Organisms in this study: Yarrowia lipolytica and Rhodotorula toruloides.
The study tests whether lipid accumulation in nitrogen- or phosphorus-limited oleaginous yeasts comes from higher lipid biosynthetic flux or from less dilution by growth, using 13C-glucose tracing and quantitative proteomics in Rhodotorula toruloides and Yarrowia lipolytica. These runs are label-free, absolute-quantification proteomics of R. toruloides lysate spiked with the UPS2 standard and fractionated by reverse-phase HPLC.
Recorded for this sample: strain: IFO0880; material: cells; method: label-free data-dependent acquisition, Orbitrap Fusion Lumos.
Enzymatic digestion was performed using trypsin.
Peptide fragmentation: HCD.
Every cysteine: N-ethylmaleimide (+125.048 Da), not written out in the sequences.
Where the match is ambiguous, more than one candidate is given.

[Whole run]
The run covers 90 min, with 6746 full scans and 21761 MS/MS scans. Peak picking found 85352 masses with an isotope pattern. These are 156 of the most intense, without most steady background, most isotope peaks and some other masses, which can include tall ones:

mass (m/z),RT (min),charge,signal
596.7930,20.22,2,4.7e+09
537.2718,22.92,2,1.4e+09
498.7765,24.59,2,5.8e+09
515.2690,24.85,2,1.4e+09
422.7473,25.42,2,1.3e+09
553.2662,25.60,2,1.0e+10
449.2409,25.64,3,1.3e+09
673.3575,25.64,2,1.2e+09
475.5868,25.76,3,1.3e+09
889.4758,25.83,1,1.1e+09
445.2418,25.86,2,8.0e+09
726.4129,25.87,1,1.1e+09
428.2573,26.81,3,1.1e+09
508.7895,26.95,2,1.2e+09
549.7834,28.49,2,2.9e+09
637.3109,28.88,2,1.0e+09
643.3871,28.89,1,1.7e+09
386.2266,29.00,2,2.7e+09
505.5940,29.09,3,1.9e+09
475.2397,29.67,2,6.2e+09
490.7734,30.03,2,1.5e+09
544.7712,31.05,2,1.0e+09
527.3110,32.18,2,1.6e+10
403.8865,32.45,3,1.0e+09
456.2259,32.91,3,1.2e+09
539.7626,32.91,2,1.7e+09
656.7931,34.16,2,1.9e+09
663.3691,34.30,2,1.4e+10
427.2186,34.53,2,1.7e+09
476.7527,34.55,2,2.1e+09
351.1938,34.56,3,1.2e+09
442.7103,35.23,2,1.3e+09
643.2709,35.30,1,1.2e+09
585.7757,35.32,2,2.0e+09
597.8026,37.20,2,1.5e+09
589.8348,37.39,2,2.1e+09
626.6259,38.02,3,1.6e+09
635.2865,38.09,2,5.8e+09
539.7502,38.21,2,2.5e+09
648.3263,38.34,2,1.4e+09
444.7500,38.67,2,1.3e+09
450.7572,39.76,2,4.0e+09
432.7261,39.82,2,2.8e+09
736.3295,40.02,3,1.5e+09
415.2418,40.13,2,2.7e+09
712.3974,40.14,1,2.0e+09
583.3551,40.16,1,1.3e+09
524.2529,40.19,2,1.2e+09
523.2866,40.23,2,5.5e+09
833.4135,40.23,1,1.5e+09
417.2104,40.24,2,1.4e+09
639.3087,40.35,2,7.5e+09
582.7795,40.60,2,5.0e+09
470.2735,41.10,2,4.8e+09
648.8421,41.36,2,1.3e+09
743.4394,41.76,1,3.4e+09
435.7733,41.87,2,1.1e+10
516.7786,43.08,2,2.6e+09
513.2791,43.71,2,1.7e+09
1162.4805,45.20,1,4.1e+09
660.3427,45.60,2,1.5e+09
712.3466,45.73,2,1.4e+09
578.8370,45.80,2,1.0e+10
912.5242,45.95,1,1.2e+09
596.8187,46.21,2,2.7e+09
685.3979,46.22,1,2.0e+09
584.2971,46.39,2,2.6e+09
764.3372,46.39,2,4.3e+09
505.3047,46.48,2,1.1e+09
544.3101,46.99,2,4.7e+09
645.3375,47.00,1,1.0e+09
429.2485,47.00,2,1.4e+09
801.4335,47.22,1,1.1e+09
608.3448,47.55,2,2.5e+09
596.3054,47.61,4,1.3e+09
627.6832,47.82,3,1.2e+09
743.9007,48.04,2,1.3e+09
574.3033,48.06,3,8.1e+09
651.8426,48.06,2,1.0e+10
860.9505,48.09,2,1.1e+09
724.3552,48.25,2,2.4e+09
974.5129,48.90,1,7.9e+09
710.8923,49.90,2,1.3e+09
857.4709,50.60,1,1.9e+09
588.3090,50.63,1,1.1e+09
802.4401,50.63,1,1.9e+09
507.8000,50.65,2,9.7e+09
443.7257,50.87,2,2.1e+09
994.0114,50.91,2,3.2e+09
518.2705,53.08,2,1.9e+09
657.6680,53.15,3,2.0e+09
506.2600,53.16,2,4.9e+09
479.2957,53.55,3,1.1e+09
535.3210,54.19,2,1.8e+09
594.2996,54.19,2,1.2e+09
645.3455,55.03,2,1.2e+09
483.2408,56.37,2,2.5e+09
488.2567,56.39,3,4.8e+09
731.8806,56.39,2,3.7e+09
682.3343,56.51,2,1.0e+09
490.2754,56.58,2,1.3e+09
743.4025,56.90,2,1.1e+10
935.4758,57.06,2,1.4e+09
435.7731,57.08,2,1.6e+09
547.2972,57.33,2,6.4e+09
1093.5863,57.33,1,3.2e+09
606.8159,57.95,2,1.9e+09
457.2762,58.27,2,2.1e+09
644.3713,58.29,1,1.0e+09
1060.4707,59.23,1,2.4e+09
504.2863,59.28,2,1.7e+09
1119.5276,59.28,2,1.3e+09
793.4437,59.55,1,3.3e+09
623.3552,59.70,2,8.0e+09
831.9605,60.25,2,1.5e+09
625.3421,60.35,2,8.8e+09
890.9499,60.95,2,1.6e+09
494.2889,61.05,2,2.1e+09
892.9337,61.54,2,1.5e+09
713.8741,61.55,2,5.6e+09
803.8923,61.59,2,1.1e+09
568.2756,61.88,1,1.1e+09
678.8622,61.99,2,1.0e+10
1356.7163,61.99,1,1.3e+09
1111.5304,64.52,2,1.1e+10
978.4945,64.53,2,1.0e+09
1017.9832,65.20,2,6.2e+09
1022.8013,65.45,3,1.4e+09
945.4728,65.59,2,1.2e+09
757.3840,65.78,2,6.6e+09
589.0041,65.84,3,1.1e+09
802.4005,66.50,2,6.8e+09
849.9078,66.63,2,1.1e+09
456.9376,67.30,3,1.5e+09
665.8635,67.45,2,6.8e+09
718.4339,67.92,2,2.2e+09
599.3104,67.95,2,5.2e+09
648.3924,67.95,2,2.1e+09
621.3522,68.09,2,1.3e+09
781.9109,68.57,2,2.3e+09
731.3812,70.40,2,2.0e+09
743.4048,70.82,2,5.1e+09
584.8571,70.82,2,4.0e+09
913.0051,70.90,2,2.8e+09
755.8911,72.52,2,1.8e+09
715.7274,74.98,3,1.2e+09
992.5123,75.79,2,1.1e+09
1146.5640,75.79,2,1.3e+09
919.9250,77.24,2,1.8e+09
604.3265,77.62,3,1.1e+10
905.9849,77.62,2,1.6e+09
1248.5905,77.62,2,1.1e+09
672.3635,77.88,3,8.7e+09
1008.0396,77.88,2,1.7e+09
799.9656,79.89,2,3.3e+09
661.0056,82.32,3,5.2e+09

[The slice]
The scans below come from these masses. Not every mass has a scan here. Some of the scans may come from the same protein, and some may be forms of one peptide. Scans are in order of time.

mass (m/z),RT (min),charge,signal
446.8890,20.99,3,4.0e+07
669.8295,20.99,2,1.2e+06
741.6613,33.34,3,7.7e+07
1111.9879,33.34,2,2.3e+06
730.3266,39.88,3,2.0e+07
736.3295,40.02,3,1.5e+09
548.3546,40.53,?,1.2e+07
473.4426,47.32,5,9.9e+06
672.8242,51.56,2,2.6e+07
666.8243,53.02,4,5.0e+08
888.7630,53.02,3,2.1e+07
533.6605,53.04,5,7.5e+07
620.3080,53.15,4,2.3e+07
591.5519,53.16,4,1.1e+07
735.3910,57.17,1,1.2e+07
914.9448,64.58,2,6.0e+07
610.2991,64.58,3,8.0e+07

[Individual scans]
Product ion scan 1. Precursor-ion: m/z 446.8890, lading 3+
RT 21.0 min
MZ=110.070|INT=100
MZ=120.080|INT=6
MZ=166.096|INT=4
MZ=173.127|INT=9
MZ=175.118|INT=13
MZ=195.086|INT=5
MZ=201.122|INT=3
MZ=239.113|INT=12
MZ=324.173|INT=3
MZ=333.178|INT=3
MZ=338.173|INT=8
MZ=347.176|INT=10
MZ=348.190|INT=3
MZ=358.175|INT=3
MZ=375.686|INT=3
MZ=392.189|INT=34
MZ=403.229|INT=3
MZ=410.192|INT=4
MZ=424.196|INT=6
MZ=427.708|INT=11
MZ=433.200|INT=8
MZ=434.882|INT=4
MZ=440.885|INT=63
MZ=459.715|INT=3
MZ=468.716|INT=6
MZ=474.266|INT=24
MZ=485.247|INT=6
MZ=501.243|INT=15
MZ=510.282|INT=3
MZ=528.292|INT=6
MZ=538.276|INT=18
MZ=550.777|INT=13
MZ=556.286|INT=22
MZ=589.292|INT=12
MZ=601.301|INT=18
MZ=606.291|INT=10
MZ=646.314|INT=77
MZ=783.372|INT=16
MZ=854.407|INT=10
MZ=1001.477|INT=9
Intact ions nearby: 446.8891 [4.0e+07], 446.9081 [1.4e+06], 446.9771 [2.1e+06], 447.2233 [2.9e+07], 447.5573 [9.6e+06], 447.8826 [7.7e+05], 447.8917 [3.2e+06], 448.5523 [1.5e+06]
Call: HTVFAHGDAVER (secure, 99%)
Source protein: BY PROTMAP: gi|472586806|gb|EMS24325.1| single-strand binding protein [Rhodosporidium toruloides NP11] gi|647398218|emb|CDR41908.1| RHTO0S06e07712g1_1 [Rhodosporidium toruloides] (FGENESH: predicted gene_3.489, A0A0K3CC30)
Peak labels: 110.070 imm(H) | 120.080 imm(F) | 173.127 int TV-28 | 175.118 y1 | 195.086 int HG | 201.122 int TV | 239.113 b2 | 338.173 b6-18^2 | 347.176 b6^2 | 348.190 int TVF | 375.686 b7^2 | 392.189 y7^2 | 403.229 y3 | 424.196 b8-18^2 | 427.708 y8^2 | 433.200 b8^2 | 440.885 precursor-18^3 | 459.715 b9-18^2 | 468.716 b9^2 | 474.266 y4 | 485.247 b4 | 501.243 y9^2 | 528.292 a5 | 538.276 b5-18 | 550.777 y10^2 | 556.286 b5 | 589.292 y5 | 601.301 y11^2 | 646.314 y6 | 783.372 y7 | 854.407 y8 | 1001.477 y9

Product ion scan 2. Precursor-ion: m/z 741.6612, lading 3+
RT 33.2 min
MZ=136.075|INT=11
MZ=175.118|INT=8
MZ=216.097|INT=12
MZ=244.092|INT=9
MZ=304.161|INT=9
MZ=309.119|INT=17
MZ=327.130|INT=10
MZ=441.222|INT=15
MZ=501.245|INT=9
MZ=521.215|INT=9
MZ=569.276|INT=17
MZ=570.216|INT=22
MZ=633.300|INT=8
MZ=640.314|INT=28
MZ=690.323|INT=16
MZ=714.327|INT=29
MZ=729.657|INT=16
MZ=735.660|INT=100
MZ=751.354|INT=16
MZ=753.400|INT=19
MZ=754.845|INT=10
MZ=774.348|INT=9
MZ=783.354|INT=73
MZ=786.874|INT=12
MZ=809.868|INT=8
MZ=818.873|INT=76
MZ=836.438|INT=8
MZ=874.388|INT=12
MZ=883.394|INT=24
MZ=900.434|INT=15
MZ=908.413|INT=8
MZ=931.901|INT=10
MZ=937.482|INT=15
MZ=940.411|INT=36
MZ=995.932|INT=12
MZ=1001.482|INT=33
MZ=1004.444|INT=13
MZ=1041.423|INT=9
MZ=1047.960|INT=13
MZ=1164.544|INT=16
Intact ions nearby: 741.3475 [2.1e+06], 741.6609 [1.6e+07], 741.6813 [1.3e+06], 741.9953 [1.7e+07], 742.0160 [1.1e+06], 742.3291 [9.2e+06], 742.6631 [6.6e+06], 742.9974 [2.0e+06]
Call: QSQNEAGENTYTM(+15.99)LAQHER (secure, 99%)
Source protein: BY PROTMAP: gi|472586806|gb|EMS24325.1| single-strand binding protein [Rhodosporidium toruloides NP11] gi|647398218|emb|CDR41908.1| RHTO0S06e07712g1_1 [Rhodosporidium toruloides] (FGENESH: predicted gene_3.489, A0A0K3CC30)
Peak labels: 136.075 imm(Y) | 175.118 y1 | 216.097 b2 | 244.092 int NE | 304.161 y2 | 327.130 b3-17 | 441.222 y3 | 501.245 y8^2 | 569.276 y4 | 570.216 b5-17 | 633.300 y10^2 | 640.314 y5 | 690.323 y11^2 | 735.660 precursor-18^3 | 751.354 y13-64^2 | 753.400 y6 | 754.845 y12^2 | 774.348 y13-18^2 | 783.354 y13^2 | 786.874 y14-64^2 | 809.868 y14-18^2 | 818.873 y14^2 | 836.438 y7-64 | 874.388 y15-18^2 | 883.394 y15^2 | 900.434 y7 | 908.413 y16-64^2 | 931.901 y16-17^2 | 937.482 y8-64 | 940.411 y16^2 | 995.932 y17-17^2 | 1001.482 y8 | 1004.444 y17^2 | 1041.423 b10-18 | 1047.960 y18^2 | 1164.544 y9

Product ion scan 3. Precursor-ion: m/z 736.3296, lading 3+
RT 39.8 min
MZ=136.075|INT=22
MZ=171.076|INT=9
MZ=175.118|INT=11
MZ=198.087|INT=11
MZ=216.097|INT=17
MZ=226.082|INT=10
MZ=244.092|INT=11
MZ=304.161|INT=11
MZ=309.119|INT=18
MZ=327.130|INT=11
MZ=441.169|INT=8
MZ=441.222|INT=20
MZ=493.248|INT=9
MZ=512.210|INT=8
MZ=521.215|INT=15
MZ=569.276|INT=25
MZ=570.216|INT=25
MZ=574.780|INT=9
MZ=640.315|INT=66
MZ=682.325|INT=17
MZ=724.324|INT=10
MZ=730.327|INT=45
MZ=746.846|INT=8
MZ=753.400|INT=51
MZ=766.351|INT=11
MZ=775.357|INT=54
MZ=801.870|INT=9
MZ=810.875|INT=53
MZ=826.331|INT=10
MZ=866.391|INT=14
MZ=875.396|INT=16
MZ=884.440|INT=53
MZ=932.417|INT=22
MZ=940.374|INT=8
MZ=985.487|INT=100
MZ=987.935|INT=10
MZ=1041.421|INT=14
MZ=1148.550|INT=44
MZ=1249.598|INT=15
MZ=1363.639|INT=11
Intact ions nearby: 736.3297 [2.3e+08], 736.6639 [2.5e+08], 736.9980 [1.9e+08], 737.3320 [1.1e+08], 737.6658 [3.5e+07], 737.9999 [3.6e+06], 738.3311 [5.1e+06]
Against scan 2, this peptide measures about 15.99 Da lighter. Shared peaks include that scan's b2, y1, y2, y3, y4, y5 and y6. Moved by the same mass, divided by the ion's charge: scan 2's y7 to 884.440, y8 to 985.487, y8^2 to 493.248, y9 to 1148.550, y11^2 to 682.325.
Call: QSQNEAGENTYTMLAQHER (secure, 99%)
Source protein: BY PROTMAP: gi|472586806|gb|EMS24325.1| single-strand binding protein [Rhodosporidium toruloides NP11] gi|647398218|emb|CDR41908.1| RHTO0S06e07712g1_1 [Rhodosporidium toruloides] (FGENESH: predicted gene_3.489, A0A0K3CC30)
Peak labels: 136.075 imm(Y) | 175.118 y1 | 198.087 b2-18 | 216.097 b2 | 226.082 int NE-18 | 244.092 int NE | 304.161 y2 | 327.130 b3-17 | 441.169 b4-17 | 441.222 y3 | 493.248 y8^2 | 569.276 y4 | 570.216 b5-17 | 574.780 y9^2 | 640.315 y5 | 682.325 y11^2 | 730.327 precursor-18^3 | 746.846 y12^2 | 753.400 y6 | 766.351 y13-18^2 | 775.357 y13^2 | 801.870 y14-18^2 | 810.875 y14^2 | 826.331 b8-18 | 866.391 y15-18^2 | 875.396 y15^2 | 884.440 y7 | 932.417 y16^2 | 940.374 b9-18 | 985.487 y8 | 987.935 y17-17^2 | 1041.421 b10-18 | 1148.550 y9 | 1249.598 y10 | 1363.639 y11

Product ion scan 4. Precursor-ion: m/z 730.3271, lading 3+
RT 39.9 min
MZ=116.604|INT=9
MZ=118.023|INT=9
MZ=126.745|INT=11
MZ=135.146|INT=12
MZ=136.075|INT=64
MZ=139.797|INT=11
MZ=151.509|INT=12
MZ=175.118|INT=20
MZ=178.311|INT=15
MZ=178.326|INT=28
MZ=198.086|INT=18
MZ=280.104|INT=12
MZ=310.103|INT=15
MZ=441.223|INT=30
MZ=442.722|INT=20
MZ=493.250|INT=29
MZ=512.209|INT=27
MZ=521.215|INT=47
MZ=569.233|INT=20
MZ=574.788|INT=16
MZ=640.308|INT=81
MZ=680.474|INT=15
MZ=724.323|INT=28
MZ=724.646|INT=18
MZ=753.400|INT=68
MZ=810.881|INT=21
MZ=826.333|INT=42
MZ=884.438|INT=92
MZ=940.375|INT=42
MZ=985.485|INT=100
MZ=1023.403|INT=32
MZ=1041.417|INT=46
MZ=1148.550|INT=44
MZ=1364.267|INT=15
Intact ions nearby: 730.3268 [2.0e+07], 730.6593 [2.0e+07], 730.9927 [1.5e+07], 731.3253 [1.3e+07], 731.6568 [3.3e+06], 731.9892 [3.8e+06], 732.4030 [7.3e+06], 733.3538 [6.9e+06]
Call: QSQNE(-18.01)AGENTYTMLAQHER (uncertain, 40%); QS(-18.01)QNEAGENTYTMLAQHER (outside chance, 30%); QSQNEAGENT(-18.01)YTMLAQHER (outside chance, 10%); QSQNEAGE(-18.01)NTYTMLAQHER (outside chance, 5%)
Source protein: BY PROTMAP: gi|472586806|gb|EMS24325.1| single-strand binding protein [Rhodosporidium toruloides NP11] gi|647398218|emb|CDR41908.1| RHTO0S06e07712g1_1 [Rhodosporidium toruloides] (FGENESH: predicted gene_3.489, A0A0K3CC30)
Peak labels for the first candidate: 136.075 imm(Y) | 175.118 y1 | 198.086 b2-18 | 441.223 y3 | 442.722 y7^2 | 493.250 y8^2 | 569.233 b5 | 574.788 y9^2 | 640.308 y5 | 724.323 precursor-18^3 | 724.646 precursor-17^3 | 753.400 y6 | 810.881 y14^2 | 826.333 b8 | 884.438 y7 | 940.375 b9 | 985.485 y8 | 1023.403 b10-18 | 1041.417 b10 | 1148.550 y9

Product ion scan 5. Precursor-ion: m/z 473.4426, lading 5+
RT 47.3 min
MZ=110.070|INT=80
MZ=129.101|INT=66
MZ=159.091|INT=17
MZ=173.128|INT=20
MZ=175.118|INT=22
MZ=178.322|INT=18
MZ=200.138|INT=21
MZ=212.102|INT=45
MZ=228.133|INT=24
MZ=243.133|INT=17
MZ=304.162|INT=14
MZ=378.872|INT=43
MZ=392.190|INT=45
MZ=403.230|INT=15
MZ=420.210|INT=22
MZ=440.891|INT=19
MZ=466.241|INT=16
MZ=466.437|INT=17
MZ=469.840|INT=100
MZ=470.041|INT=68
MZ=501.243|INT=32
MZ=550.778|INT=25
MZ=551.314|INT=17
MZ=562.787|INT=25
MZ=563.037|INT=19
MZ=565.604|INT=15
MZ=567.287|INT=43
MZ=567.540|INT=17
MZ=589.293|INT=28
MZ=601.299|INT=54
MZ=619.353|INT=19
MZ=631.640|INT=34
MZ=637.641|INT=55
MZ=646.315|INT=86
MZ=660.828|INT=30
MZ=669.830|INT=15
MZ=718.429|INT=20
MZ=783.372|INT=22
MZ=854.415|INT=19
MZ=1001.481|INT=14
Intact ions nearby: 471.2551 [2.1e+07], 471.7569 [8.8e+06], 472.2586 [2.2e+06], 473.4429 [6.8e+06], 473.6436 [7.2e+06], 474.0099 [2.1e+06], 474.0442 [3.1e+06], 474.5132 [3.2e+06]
Against scan 1, the neutral mass is about 1024.53 Da heavier. The peaks in common include scan 1's y6, y7, y7^2, y8, y9, y9^2, y10^2 and y11^2.
Call: PNLKPTTSWHTVFAHGDAVER (secure, 99%)
Source protein: BY PROTMAP: gi|472586806|gb|EMS24325.1| single-strand binding protein [Rhodosporidium toruloides NP11] gi|647398218|emb|CDR41908.1| RHTO0S06e07712g1_1 [Rhodosporidium toruloides] (FGENESH: predicted gene_3.489, A0A0K3CC30)
Peak labels: 110.070 imm(H) | 159.091 imm(W) | 175.118 y1 | 200.138 int NL-28 | 212.102 b2 | 228.133 int NL | 304.162 y2 | 392.190 y7^2 | 403.230 y3 | 469.840 precursor-18^5 | 470.041 precursor-17^5 | 501.243 y9^2 | 550.778 y10^2 | 589.293 y5 | 601.299 y11^2 | 637.641 y17^3 | 646.315 y6 | 660.828 y12-18^2 | 669.830 y12^2 | 783.372 y7 | 854.415 y8 | 1001.481 y9

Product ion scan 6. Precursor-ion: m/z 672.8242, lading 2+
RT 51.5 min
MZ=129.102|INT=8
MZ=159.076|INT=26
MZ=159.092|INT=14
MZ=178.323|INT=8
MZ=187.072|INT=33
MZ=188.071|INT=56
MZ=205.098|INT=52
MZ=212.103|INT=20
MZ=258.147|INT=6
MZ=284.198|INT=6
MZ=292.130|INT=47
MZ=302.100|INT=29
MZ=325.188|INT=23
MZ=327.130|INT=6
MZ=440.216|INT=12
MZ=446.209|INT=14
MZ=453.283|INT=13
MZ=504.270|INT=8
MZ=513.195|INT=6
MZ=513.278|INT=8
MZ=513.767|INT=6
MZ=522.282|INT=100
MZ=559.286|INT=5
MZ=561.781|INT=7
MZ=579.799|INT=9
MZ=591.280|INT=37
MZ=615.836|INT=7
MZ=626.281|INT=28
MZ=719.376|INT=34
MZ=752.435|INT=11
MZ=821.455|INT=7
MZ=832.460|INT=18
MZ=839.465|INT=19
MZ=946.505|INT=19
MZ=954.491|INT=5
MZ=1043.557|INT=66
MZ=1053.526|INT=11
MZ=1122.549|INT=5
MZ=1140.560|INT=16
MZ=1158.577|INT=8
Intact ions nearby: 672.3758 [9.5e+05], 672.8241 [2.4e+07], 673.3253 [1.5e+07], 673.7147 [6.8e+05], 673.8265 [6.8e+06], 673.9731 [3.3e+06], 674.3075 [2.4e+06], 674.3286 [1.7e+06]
Call: DADPNLKPTTSW (secure, 99%)
Source protein: BY PROTMAP: gi|472586806|gb|EMS24325.1| single-strand binding protein [Rhodosporidium toruloides NP11] gi|647398218|emb|CDR41908.1| RHTO0S06e07712g1_1 [Rhodosporidium toruloides] (FGENESH: predicted gene_3.489, A0A0K3CC30)
Peak labels: 159.076 a2 | 159.092 imm(W) | 187.072 b2 | 205.098 y1 | 212.103 int PN | 292.130 y2 | 302.100 b3 | 325.188 int PNL | 327.130 int DPN | 440.216 int DPNL | 453.283 int PNLK | 513.195 b5 | 513.278 y9-18^2 | 513.767 y9-17^2 | 522.282 y9^2 | 561.781 b11-18^2 | 579.799 y10^2 | 591.280 y5 | 626.281 b6 | 719.376 y6 | 832.460 y7 | 946.505 y8 | 1043.557 y9 | 1053.526 b10 | 1122.549 b11-18 | 1140.560 b11 | 1158.577 y10

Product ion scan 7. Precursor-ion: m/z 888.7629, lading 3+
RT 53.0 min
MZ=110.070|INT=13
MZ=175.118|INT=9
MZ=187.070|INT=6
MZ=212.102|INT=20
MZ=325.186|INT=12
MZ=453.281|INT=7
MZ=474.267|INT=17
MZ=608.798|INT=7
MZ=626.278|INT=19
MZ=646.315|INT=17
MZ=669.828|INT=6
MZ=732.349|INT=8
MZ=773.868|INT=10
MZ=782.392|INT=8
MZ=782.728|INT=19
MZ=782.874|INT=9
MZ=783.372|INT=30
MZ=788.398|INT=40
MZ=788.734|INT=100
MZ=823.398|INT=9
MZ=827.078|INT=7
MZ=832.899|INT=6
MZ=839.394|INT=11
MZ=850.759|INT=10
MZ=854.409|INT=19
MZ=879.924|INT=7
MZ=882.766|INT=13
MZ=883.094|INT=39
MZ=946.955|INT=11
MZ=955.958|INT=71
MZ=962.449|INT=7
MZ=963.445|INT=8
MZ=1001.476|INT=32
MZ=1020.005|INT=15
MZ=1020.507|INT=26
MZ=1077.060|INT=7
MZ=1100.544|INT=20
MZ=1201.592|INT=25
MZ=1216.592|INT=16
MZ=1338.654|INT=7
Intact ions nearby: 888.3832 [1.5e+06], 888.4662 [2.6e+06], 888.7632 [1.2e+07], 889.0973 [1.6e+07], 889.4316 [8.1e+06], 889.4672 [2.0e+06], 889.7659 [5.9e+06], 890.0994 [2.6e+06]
Against scan 5, the neutral mass is about 301.09 Da heavier. Shared peaks include that scan's y1, y6, y7, y8, y9 and y12^2.
Call: DADPNLKPTTSWHTVFAHGDAVER (secure, 99%)
Source protein: BY PROTMAP: gi|472586806|gb|EMS24325.1| single-strand binding protein [Rhodosporidium toruloides NP11] gi|647398218|emb|CDR41908.1| RHTO0S06e07712g1_1 [Rhodosporidium toruloides] (FGENESH: predicted gene_3.489, A0A0K3CC30)
Peak labels: 110.070 imm(H) | 175.118 y1 | 187.070 b2 | 212.102 int PN | 325.186 int PNL | 453.281 int PNLK | 474.267 y4 | 626.278 b6 | 646.315 y6 | 669.828 y12^2 | 732.349 b13^2 | 773.868 b14-18^2 | 782.874 b14^2 | 783.372 y7 | 788.398 y21^3 | 788.734 y21^3 13C | 823.398 b15-18^2 | 854.409 y8 | 882.766 precursor-18^3 | 883.094 precursor-17^3 | 946.955 y17-18^2 | 955.958 y17^2 | 1001.476 y9 | 1020.005 y18^2 | 1020.507 y18^2 13C | 1100.544 y10 | 1201.592 y11 | 1338.654 y12

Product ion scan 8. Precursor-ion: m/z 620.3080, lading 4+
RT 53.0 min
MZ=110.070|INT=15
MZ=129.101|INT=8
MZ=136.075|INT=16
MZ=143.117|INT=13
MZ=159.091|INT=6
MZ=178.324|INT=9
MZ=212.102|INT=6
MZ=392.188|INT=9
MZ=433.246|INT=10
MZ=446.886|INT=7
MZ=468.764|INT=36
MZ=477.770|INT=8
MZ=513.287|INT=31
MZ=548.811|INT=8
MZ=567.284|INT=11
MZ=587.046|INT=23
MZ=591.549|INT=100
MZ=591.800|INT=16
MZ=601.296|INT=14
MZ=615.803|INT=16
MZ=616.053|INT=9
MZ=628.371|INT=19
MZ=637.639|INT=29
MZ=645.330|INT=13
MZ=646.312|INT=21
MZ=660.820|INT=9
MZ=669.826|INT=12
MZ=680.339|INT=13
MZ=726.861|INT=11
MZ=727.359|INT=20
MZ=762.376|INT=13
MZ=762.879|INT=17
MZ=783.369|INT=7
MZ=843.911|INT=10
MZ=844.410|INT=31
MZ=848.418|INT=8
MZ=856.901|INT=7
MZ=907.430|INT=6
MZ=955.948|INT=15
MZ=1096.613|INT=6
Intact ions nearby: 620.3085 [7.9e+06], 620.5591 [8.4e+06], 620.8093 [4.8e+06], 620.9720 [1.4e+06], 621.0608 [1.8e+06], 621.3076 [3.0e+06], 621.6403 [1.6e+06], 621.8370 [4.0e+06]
Compared with scan 5, this peptide measures about 115.03 Da heavier. Shared peaks include that scan's y6, y7, y7^2, y11^2, y12^2 and y17^3.
Call: DPNLKPTTSWHTVFAHGDAVER (probable, 90%)
Source protein: BY PROTMAP: gi|472586806|gb|EMS24325.1| single-strand binding protein [Rhodosporidium toruloides NP11] gi|647398218|emb|CDR41908.1| RHTO0S06e07712g1_1 [Rhodosporidium toruloides] (FGENESH: predicted gene_3.489, A0A0K3CC30)
Peak labels: 110.070 imm(H) | 159.091 imm(W) | 392.188 y7^2 | 446.886 y12^3 | 567.284 y20^4 | 591.549 y21^4 | 591.800 y21^4 13C | 601.296 y11^2 | 615.803 precursor-18^4 | 616.053 precursor-17^4 | 637.639 y17^3 | 646.312 y6 | 660.820 y12-18^2 | 669.826 y12^2 | 680.339 y18^3 | 783.369 y7 | 848.418 b15^2 | 856.901 y15^2 | 907.430 y16^2 | 955.948 y17^2

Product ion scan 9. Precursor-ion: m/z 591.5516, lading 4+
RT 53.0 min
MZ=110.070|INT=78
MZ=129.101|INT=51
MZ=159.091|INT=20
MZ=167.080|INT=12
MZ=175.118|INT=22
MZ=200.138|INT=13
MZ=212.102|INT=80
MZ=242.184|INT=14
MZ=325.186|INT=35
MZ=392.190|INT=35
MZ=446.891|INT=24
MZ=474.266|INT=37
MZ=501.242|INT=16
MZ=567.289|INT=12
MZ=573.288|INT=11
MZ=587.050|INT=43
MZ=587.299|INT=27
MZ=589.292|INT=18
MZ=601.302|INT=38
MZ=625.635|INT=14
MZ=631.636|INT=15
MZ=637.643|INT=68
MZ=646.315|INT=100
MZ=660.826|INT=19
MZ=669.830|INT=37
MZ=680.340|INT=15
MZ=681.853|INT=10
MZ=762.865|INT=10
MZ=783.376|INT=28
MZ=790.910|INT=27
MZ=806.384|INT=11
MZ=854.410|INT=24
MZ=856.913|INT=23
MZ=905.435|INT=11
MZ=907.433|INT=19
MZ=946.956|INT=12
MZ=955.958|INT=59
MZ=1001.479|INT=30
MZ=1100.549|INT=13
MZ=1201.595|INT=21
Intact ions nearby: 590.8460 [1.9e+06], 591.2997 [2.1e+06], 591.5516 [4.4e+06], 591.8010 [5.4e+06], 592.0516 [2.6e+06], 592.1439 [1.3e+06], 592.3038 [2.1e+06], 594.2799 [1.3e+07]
Same neutral mass as scan 5, at another charge, but 6 min later. Shared peaks include scan 5's y7, y7^2, y8, y9, y9^2, y11^2, y12^2 and y17^3.
Call: PNLKPTTSWHTVFAHGDAVER (secure, 99%)
Source protein: BY PROTMAP: gi|472586806|gb|EMS24325.1| single-strand binding protein [Rhodosporidium toruloides NP11] gi|647398218|emb|CDR41908.1| RHTO0S06e07712g1_1 [Rhodosporidium toruloides] (FGENESH: predicted gene_3.489, A0A0K3CC30)
Peak labels: 110.070 imm(H) | 159.091 imm(W) | 175.118 y1 | 212.102 b2 | 242.184 int LK | 325.186 b3 | 392.190 y7^2 | 446.891 y12^3 | 474.266 y4 | 501.242 y9^2 | 567.289 y20^4 | 587.050 precursor-18^4 | 587.299 precursor-17^4 | 589.292 y5 | 601.302 y11^2 | 637.643 y17^3 | 646.315 y6 | 660.826 y12-18^2 | 669.830 y12^2 | 680.340 y18^3 | 681.853 b12^2 | 762.865 y13^2 | 783.376 y7 | 790.910 b14^2 | 806.384 y14^2 | 854.410 y8 | 856.913 y15^2 | 907.433 y16^2 | 946.956 y17-18^2 | 955.958 y17^2 | 1001.479 y9 | 1100.549 y10 | 1201.595 y11

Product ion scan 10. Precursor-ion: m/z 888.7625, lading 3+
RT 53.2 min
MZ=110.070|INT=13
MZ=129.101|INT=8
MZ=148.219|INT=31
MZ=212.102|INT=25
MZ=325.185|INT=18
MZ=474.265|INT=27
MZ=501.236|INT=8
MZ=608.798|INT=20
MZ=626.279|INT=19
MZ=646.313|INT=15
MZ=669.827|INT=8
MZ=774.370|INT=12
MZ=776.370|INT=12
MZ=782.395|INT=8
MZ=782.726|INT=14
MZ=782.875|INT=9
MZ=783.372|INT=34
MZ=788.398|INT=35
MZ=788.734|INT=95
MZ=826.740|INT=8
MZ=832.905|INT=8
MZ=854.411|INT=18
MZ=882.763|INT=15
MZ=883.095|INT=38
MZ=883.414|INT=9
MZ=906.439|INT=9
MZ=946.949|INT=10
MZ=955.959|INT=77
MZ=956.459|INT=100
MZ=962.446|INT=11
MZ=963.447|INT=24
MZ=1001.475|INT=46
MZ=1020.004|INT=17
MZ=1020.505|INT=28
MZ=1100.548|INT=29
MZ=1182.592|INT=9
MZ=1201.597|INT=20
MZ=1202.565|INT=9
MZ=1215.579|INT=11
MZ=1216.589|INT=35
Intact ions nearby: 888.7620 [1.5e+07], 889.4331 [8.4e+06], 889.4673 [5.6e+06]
Same precursor as scan 7 and at about the same time. Shared peaks include that scan's y8, y9, y10, y11, y12^2, y17^2, y18^2 and y21^3.
Call: DADPNLKPTTSWHTVFAHGDAVER (probable, 90%)
Source protein: BY PROTMAP: gi|472586806|gb|EMS24325.1| single-strand binding protein [Rhodosporidium toruloides NP11] gi|647398218|emb|CDR41908.1| RHTO0S06e07712g1_1 [Rhodosporidium toruloides] (FGENESH: predicted gene_3.489, A0A0K3CC30)
Peak labels: 110.070 imm(H) | 212.102 int PN | 325.185 int PNL | 474.265 y4 | 501.236 y9^2 | 626.279 b6 | 646.313 y6 | 669.827 y12^2 | 782.875 b14^2 | 783.372 y7 | 788.398 y21^3 | 788.734 y21^3 13C | 826.740 y22^3 | 854.411 y8 | 882.763 precursor-18^3 | 883.095 precursor-17^3 | 946.949 y17-18^2 | 955.959 y17^2 | 956.459 y17^2 13C | 1001.475 y9 | 1020.004 y18^2 | 1020.505 y18^2 13C | 1100.548 y10 | 1201.597 y11

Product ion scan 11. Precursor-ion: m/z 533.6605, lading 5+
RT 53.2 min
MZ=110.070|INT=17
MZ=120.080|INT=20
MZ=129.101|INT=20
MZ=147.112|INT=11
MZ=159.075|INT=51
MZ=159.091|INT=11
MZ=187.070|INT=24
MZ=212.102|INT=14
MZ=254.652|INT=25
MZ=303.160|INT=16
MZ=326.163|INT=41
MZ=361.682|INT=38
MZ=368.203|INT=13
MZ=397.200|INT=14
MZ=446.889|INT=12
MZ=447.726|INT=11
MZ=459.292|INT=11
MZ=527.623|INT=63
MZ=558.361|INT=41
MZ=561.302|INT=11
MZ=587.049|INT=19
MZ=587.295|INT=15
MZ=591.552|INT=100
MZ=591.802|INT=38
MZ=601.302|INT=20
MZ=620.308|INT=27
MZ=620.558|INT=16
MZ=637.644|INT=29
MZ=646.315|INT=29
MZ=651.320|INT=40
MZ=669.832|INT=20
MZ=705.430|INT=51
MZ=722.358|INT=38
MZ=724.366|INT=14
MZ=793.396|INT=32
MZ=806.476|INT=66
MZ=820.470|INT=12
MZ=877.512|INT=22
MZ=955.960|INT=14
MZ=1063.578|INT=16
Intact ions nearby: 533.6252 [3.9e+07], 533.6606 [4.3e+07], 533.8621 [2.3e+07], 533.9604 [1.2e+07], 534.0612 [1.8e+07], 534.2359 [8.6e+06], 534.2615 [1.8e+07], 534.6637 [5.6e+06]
The same neutral mass as scan 10, in a different charge state and at about the same time. Recurring here: that scan's y6, y12^2 and y17^2.
Call: DADPNLKPTTSWHTVFAHGDAVER (uncertain, 60%)
Source protein: BY PROTMAP: gi|472586806|gb|EMS24325.1| single-strand binding protein [Rhodosporidium toruloides NP11] gi|647398218|emb|CDR41908.1| RHTO0S06e07712g1_1 [Rhodosporidium toruloides] (FGENESH: predicted gene_3.489, A0A0K3CC30), if the peptide is right
Peak labels: 110.070 imm(H) | 120.080 imm(F) | 159.075 a2 | 159.091 imm(W) | 187.070 b2 | 446.889 y12^3 | 601.302 y11^2 | 637.644 y17^3 | 646.315 y6 | 669.832 y12^2 | 955.960 y17^2

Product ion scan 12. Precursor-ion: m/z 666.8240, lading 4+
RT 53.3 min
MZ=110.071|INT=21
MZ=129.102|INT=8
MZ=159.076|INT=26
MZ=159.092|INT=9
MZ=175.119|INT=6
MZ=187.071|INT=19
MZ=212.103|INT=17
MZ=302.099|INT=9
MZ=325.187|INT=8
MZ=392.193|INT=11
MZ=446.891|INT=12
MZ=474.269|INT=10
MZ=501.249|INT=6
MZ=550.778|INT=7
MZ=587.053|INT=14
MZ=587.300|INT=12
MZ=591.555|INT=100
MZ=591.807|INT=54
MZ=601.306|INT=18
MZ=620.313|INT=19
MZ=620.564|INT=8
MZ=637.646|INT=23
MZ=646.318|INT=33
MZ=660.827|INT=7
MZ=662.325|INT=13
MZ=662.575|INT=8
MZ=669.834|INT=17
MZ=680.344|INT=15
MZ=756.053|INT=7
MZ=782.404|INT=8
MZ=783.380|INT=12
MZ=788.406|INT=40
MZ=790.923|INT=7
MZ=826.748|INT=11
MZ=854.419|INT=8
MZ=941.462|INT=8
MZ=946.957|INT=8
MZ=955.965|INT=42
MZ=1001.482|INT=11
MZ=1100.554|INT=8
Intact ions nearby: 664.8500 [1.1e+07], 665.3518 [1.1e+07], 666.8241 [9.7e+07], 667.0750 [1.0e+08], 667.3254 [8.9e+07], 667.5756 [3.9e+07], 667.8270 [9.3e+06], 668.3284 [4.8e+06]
The same neutral mass as scan 7, in a different charge state and at about the same time. The peaks in common include scan 7's y6, y7, y8, y9, y10, y12^2, y17^2 and y21^3.
Call: DADPNLKPTTSWHTVFAHGDAVER (secure, 99%)
Source protein: BY PROTMAP: gi|472586806|gb|EMS24325.1| single-strand binding protein [Rhodosporidium toruloides NP11] gi|647398218|emb|CDR41908.1| RHTO0S06e07712g1_1 [Rhodosporidium toruloides] (FGENESH: predicted gene_3.489, A0A0K3CC30)
Peak labels: 110.071 imm(H) | 159.076 a2 | 159.092 imm(W) | 175.119 y1 | 187.071 b2 | 212.103 int PN | 302.099 b3 | 325.187 int PNL | 392.193 y7^2 | 446.891 y12^3 | 474.269 y4 | 501.249 y9^2 | 550.778 y10^2 | 591.555 y21^4 | 591.807 y21^4 13C | 601.306 y11^2 | 620.313 y22^4 | 620.564 y22^4 13C | 637.646 y17^3 | 646.318 y6 | 660.827 y12-18^2 | 662.325 precursor-18^4 | 662.575 precursor-17^4 | 669.834 y12^2 | 680.344 y18^3 | 756.053 y20^3 | 783.380 y7 | 788.406 y21^3 | 826.748 y22^3 | 854.419 y8 | 941.462 b17^2 | 946.957 y17-18^2 | 955.965 y17^2 | 1001.482 y9 | 1100.554 y10

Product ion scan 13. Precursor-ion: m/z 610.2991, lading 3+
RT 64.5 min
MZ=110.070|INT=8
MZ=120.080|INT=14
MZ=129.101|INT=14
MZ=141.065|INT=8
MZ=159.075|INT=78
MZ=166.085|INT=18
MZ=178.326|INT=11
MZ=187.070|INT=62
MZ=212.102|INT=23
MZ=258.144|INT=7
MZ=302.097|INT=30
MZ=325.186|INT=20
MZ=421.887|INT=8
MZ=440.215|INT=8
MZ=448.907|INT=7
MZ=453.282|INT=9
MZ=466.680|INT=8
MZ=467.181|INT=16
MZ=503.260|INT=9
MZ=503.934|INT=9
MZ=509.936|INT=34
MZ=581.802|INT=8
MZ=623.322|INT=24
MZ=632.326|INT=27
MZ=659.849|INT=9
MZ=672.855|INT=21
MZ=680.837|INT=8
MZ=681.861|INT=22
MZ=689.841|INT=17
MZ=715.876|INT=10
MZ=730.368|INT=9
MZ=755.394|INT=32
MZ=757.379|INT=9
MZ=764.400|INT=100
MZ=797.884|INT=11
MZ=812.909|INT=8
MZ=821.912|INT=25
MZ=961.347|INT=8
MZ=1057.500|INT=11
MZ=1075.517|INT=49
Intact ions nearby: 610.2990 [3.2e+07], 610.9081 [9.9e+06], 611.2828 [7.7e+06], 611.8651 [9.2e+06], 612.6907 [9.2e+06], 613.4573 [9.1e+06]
Compared with scan 6, this peptide measures about 484.24 Da heavier. Recurring here: that scan's b2 and b3. Shifted by that mass, divided by the ion's charge: scan 6's y5 to 1075.517 (y9 here), y9^2 to 764.400 (y13^2 here), y10^2 to 821.912 (y14^2 here).
Call: DADPNLKPTTSWHTVF (probable, 90%)
Source protein: BY PROTMAP: gi|472586806|gb|EMS24325.1| single-strand binding protein [Rhodosporidium toruloides NP11] gi|647398218|emb|CDR41908.1| RHTO0S06e07712g1_1 [Rhodosporidium toruloides] (FGENESH: predicted gene_3.489, A0A0K3CC30)
Peak labels: 110.070 imm(H) | 120.080 imm(F) | 159.075 a2 | 166.085 y1 | 187.070 b2 | 212.102 int PN | 302.097 b3 | 325.186 int PNL | 440.215 int DPNL | 453.282 int PNLK | 503.260 y4 | 509.936 y13^3 | 715.876 y12^2 | 755.394 y13-18^2 | 764.400 y13^2 | 812.909 y14-18^2 | 821.912 y14^2 | 1057.500 y9-18 | 1075.517 y9

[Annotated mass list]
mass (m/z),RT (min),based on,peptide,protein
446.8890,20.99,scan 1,HTVFAHGDAVER,BY PROTMAP: gi|472586806|gb|EMS24325.1| single-strand binding protein [Rhodosporidium toruloides NP11] gi|647398218|emb|CDR41908.1| RHTO0S06e07712g1_1 [Rhodosporidium toruloides] (A0A0K3CC30)
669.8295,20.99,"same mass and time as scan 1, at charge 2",HTVFAHGDAVER,BY PROTMAP: gi|472586806|gb|EMS24325.1| single-strand binding protein [Rhodosporidium toruloides NP11] gi|647398218|emb|CDR41908.1| RHTO0S06e07712g1_1 [Rhodosporidium toruloides] (A0A0K3CC30)
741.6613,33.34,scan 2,QSQNEAGENTYTM(+15.99)LAQHER,BY PROTMAP: gi|472586806|gb|EMS24325.1| single-strand binding protein [Rhodosporidium toruloides NP11] gi|647398218|emb|CDR41908.1| RHTO0S06e07712g1_1 [Rhodosporidium toruloides] (A0A0K3CC30)
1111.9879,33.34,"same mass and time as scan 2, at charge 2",QSQNEAGENTYTM(+15.99)LAQHER,BY PROTMAP: gi|472586806|gb|EMS24325.1| single-strand binding protein [Rhodosporidium toruloides NP11] gi|647398218|emb|CDR41908.1| RHTO0S06e07712g1_1 [Rhodosporidium toruloides] (A0A0K3CC30)
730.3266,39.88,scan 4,QSQNE(-18.01)AGENTYTMLAQHER (site uncertain),BY PROTMAP: gi|472586806|gb|EMS24325.1| single-strand binding protein [Rhodosporidium toruloides NP11] gi|647398218|emb|CDR41908.1| RHTO0S06e07712g1_1 [Rhodosporidium toruloides] (A0A0K3CC30)
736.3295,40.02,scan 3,QSQNEAGENTYTMLAQHER,BY PROTMAP: gi|472586806|gb|EMS24325.1| single-strand binding protein [Rhodosporidium toruloides NP11] gi|647398218|emb|CDR41908.1| RHTO0S06e07712g1_1 [Rhodosporidium toruloides] (A0A0K3CC30)
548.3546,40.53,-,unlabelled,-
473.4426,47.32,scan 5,PNLKPTTSWHTVFAHGDAVER,BY PROTMAP: gi|472586806|gb|EMS24325.1| single-strand binding protein [Rhodosporidium toruloides NP11] gi|647398218|emb|CDR41908.1| RHTO0S06e07712g1_1 [Rhodosporidium toruloides] (A0A0K3CC30)
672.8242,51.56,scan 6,DADPNLKPTTSW,BY PROTMAP: gi|472586806|gb|EMS24325.1| single-strand binding protein [Rhodosporidium toruloides NP11] gi|647398218|emb|CDR41908.1| RHTO0S06e07712g1_1 [Rhodosporidium toruloides] (A0A0K3CC30)
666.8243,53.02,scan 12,DADPNLKPTTSWHTVFAHGDAVER,BY PROTMAP: gi|472586806|gb|EMS24325.1| single-strand binding protein [Rhodosporidium toruloides NP11] gi|647398218|emb|CDR41908.1| RHTO0S06e07712g1_1 [Rhodosporidium toruloides] (A0A0K3CC30)
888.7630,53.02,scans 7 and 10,DADPNLKPTTSWHTVFAHGDAVER,BY PROTMAP: gi|472586806|gb|EMS24325.1| single-strand binding protein [Rhodosporidium toruloides NP11] gi|647398218|emb|CDR41908.1| RHTO0S06e07712g1_1 [Rhodosporidium toruloides] (A0A0K3CC30)
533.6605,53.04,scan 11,DADPNLKPTTSWHTVFAHGDAVER (uncertain),"BY PROTMAP: gi|472586806|gb|EMS24325.1| single-strand binding protein [Rhodosporidium toruloides NP11] gi|647398218|emb|CDR41908.1| RHTO0S06e07712g1_1 [Rhodosporidium toruloides] (A0A0K3CC30), if the peptide is right"
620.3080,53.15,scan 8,DPNLKPTTSWHTVFAHGDAVER,BY PROTMAP: gi|472586806|gb|EMS24325.1| single-strand binding protein [Rhodosporidium toruloides NP11] gi|647398218|emb|CDR41908.1| RHTO0S06e07712g1_1 [Rhodosporidium toruloides] (A0A0K3CC30)
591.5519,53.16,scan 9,PNLKPTTSWHTVFAHGDAVER,BY PROTMAP: gi|472586806|gb|EMS24325.1| single-strand binding protein [Rhodosporidium toruloides NP11] gi|647398218|emb|CDR41908.1| RHTO0S06e07712g1_1 [Rhodosporidium toruloides] (A0A0K3CC30)
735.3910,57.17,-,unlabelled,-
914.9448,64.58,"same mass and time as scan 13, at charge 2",DADPNLKPTTSWHTVF,BY PROTMAP: gi|472586806|gb|EMS24325.1| single-strand binding protein [Rhodosporidium toruloides NP11] gi|647398218|emb|CDR41908.1| RHTO0S06e07712g1_1 [Rhodosporidium toruloides] (A0A0K3CC30)
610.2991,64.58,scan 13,DADPNLKPTTSWHTVF,BY PROTMAP: gi|472586806|gb|EMS24325.1| single-strand binding protein [Rhodosporidium toruloides NP11] gi|647398218|emb|CDR41908.1| RHTO0S06e07712g1_1 [Rhodosporidium toruloides] (A0A0K3CC30)

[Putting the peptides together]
- Scans 1, 2, 3, 4, 5, 6, 7, 8, 9, 10, 12 and 13: 7 peptides of BY PROTMAP: gi|472586806|gb|EMS24325.1| single-strand binding protein [Rhodosporidium toruloides NP11] gi|647398218|emb|CDR41908.1| RHTO0S06e07712g1_1 [Rhodosporidium toruloides] (FGENESH: predicted gene_3.489, A0A0K3CC30). These scans cover residues 65-88 and 108-126 of its 143 residues. Scan 11 may belong here too.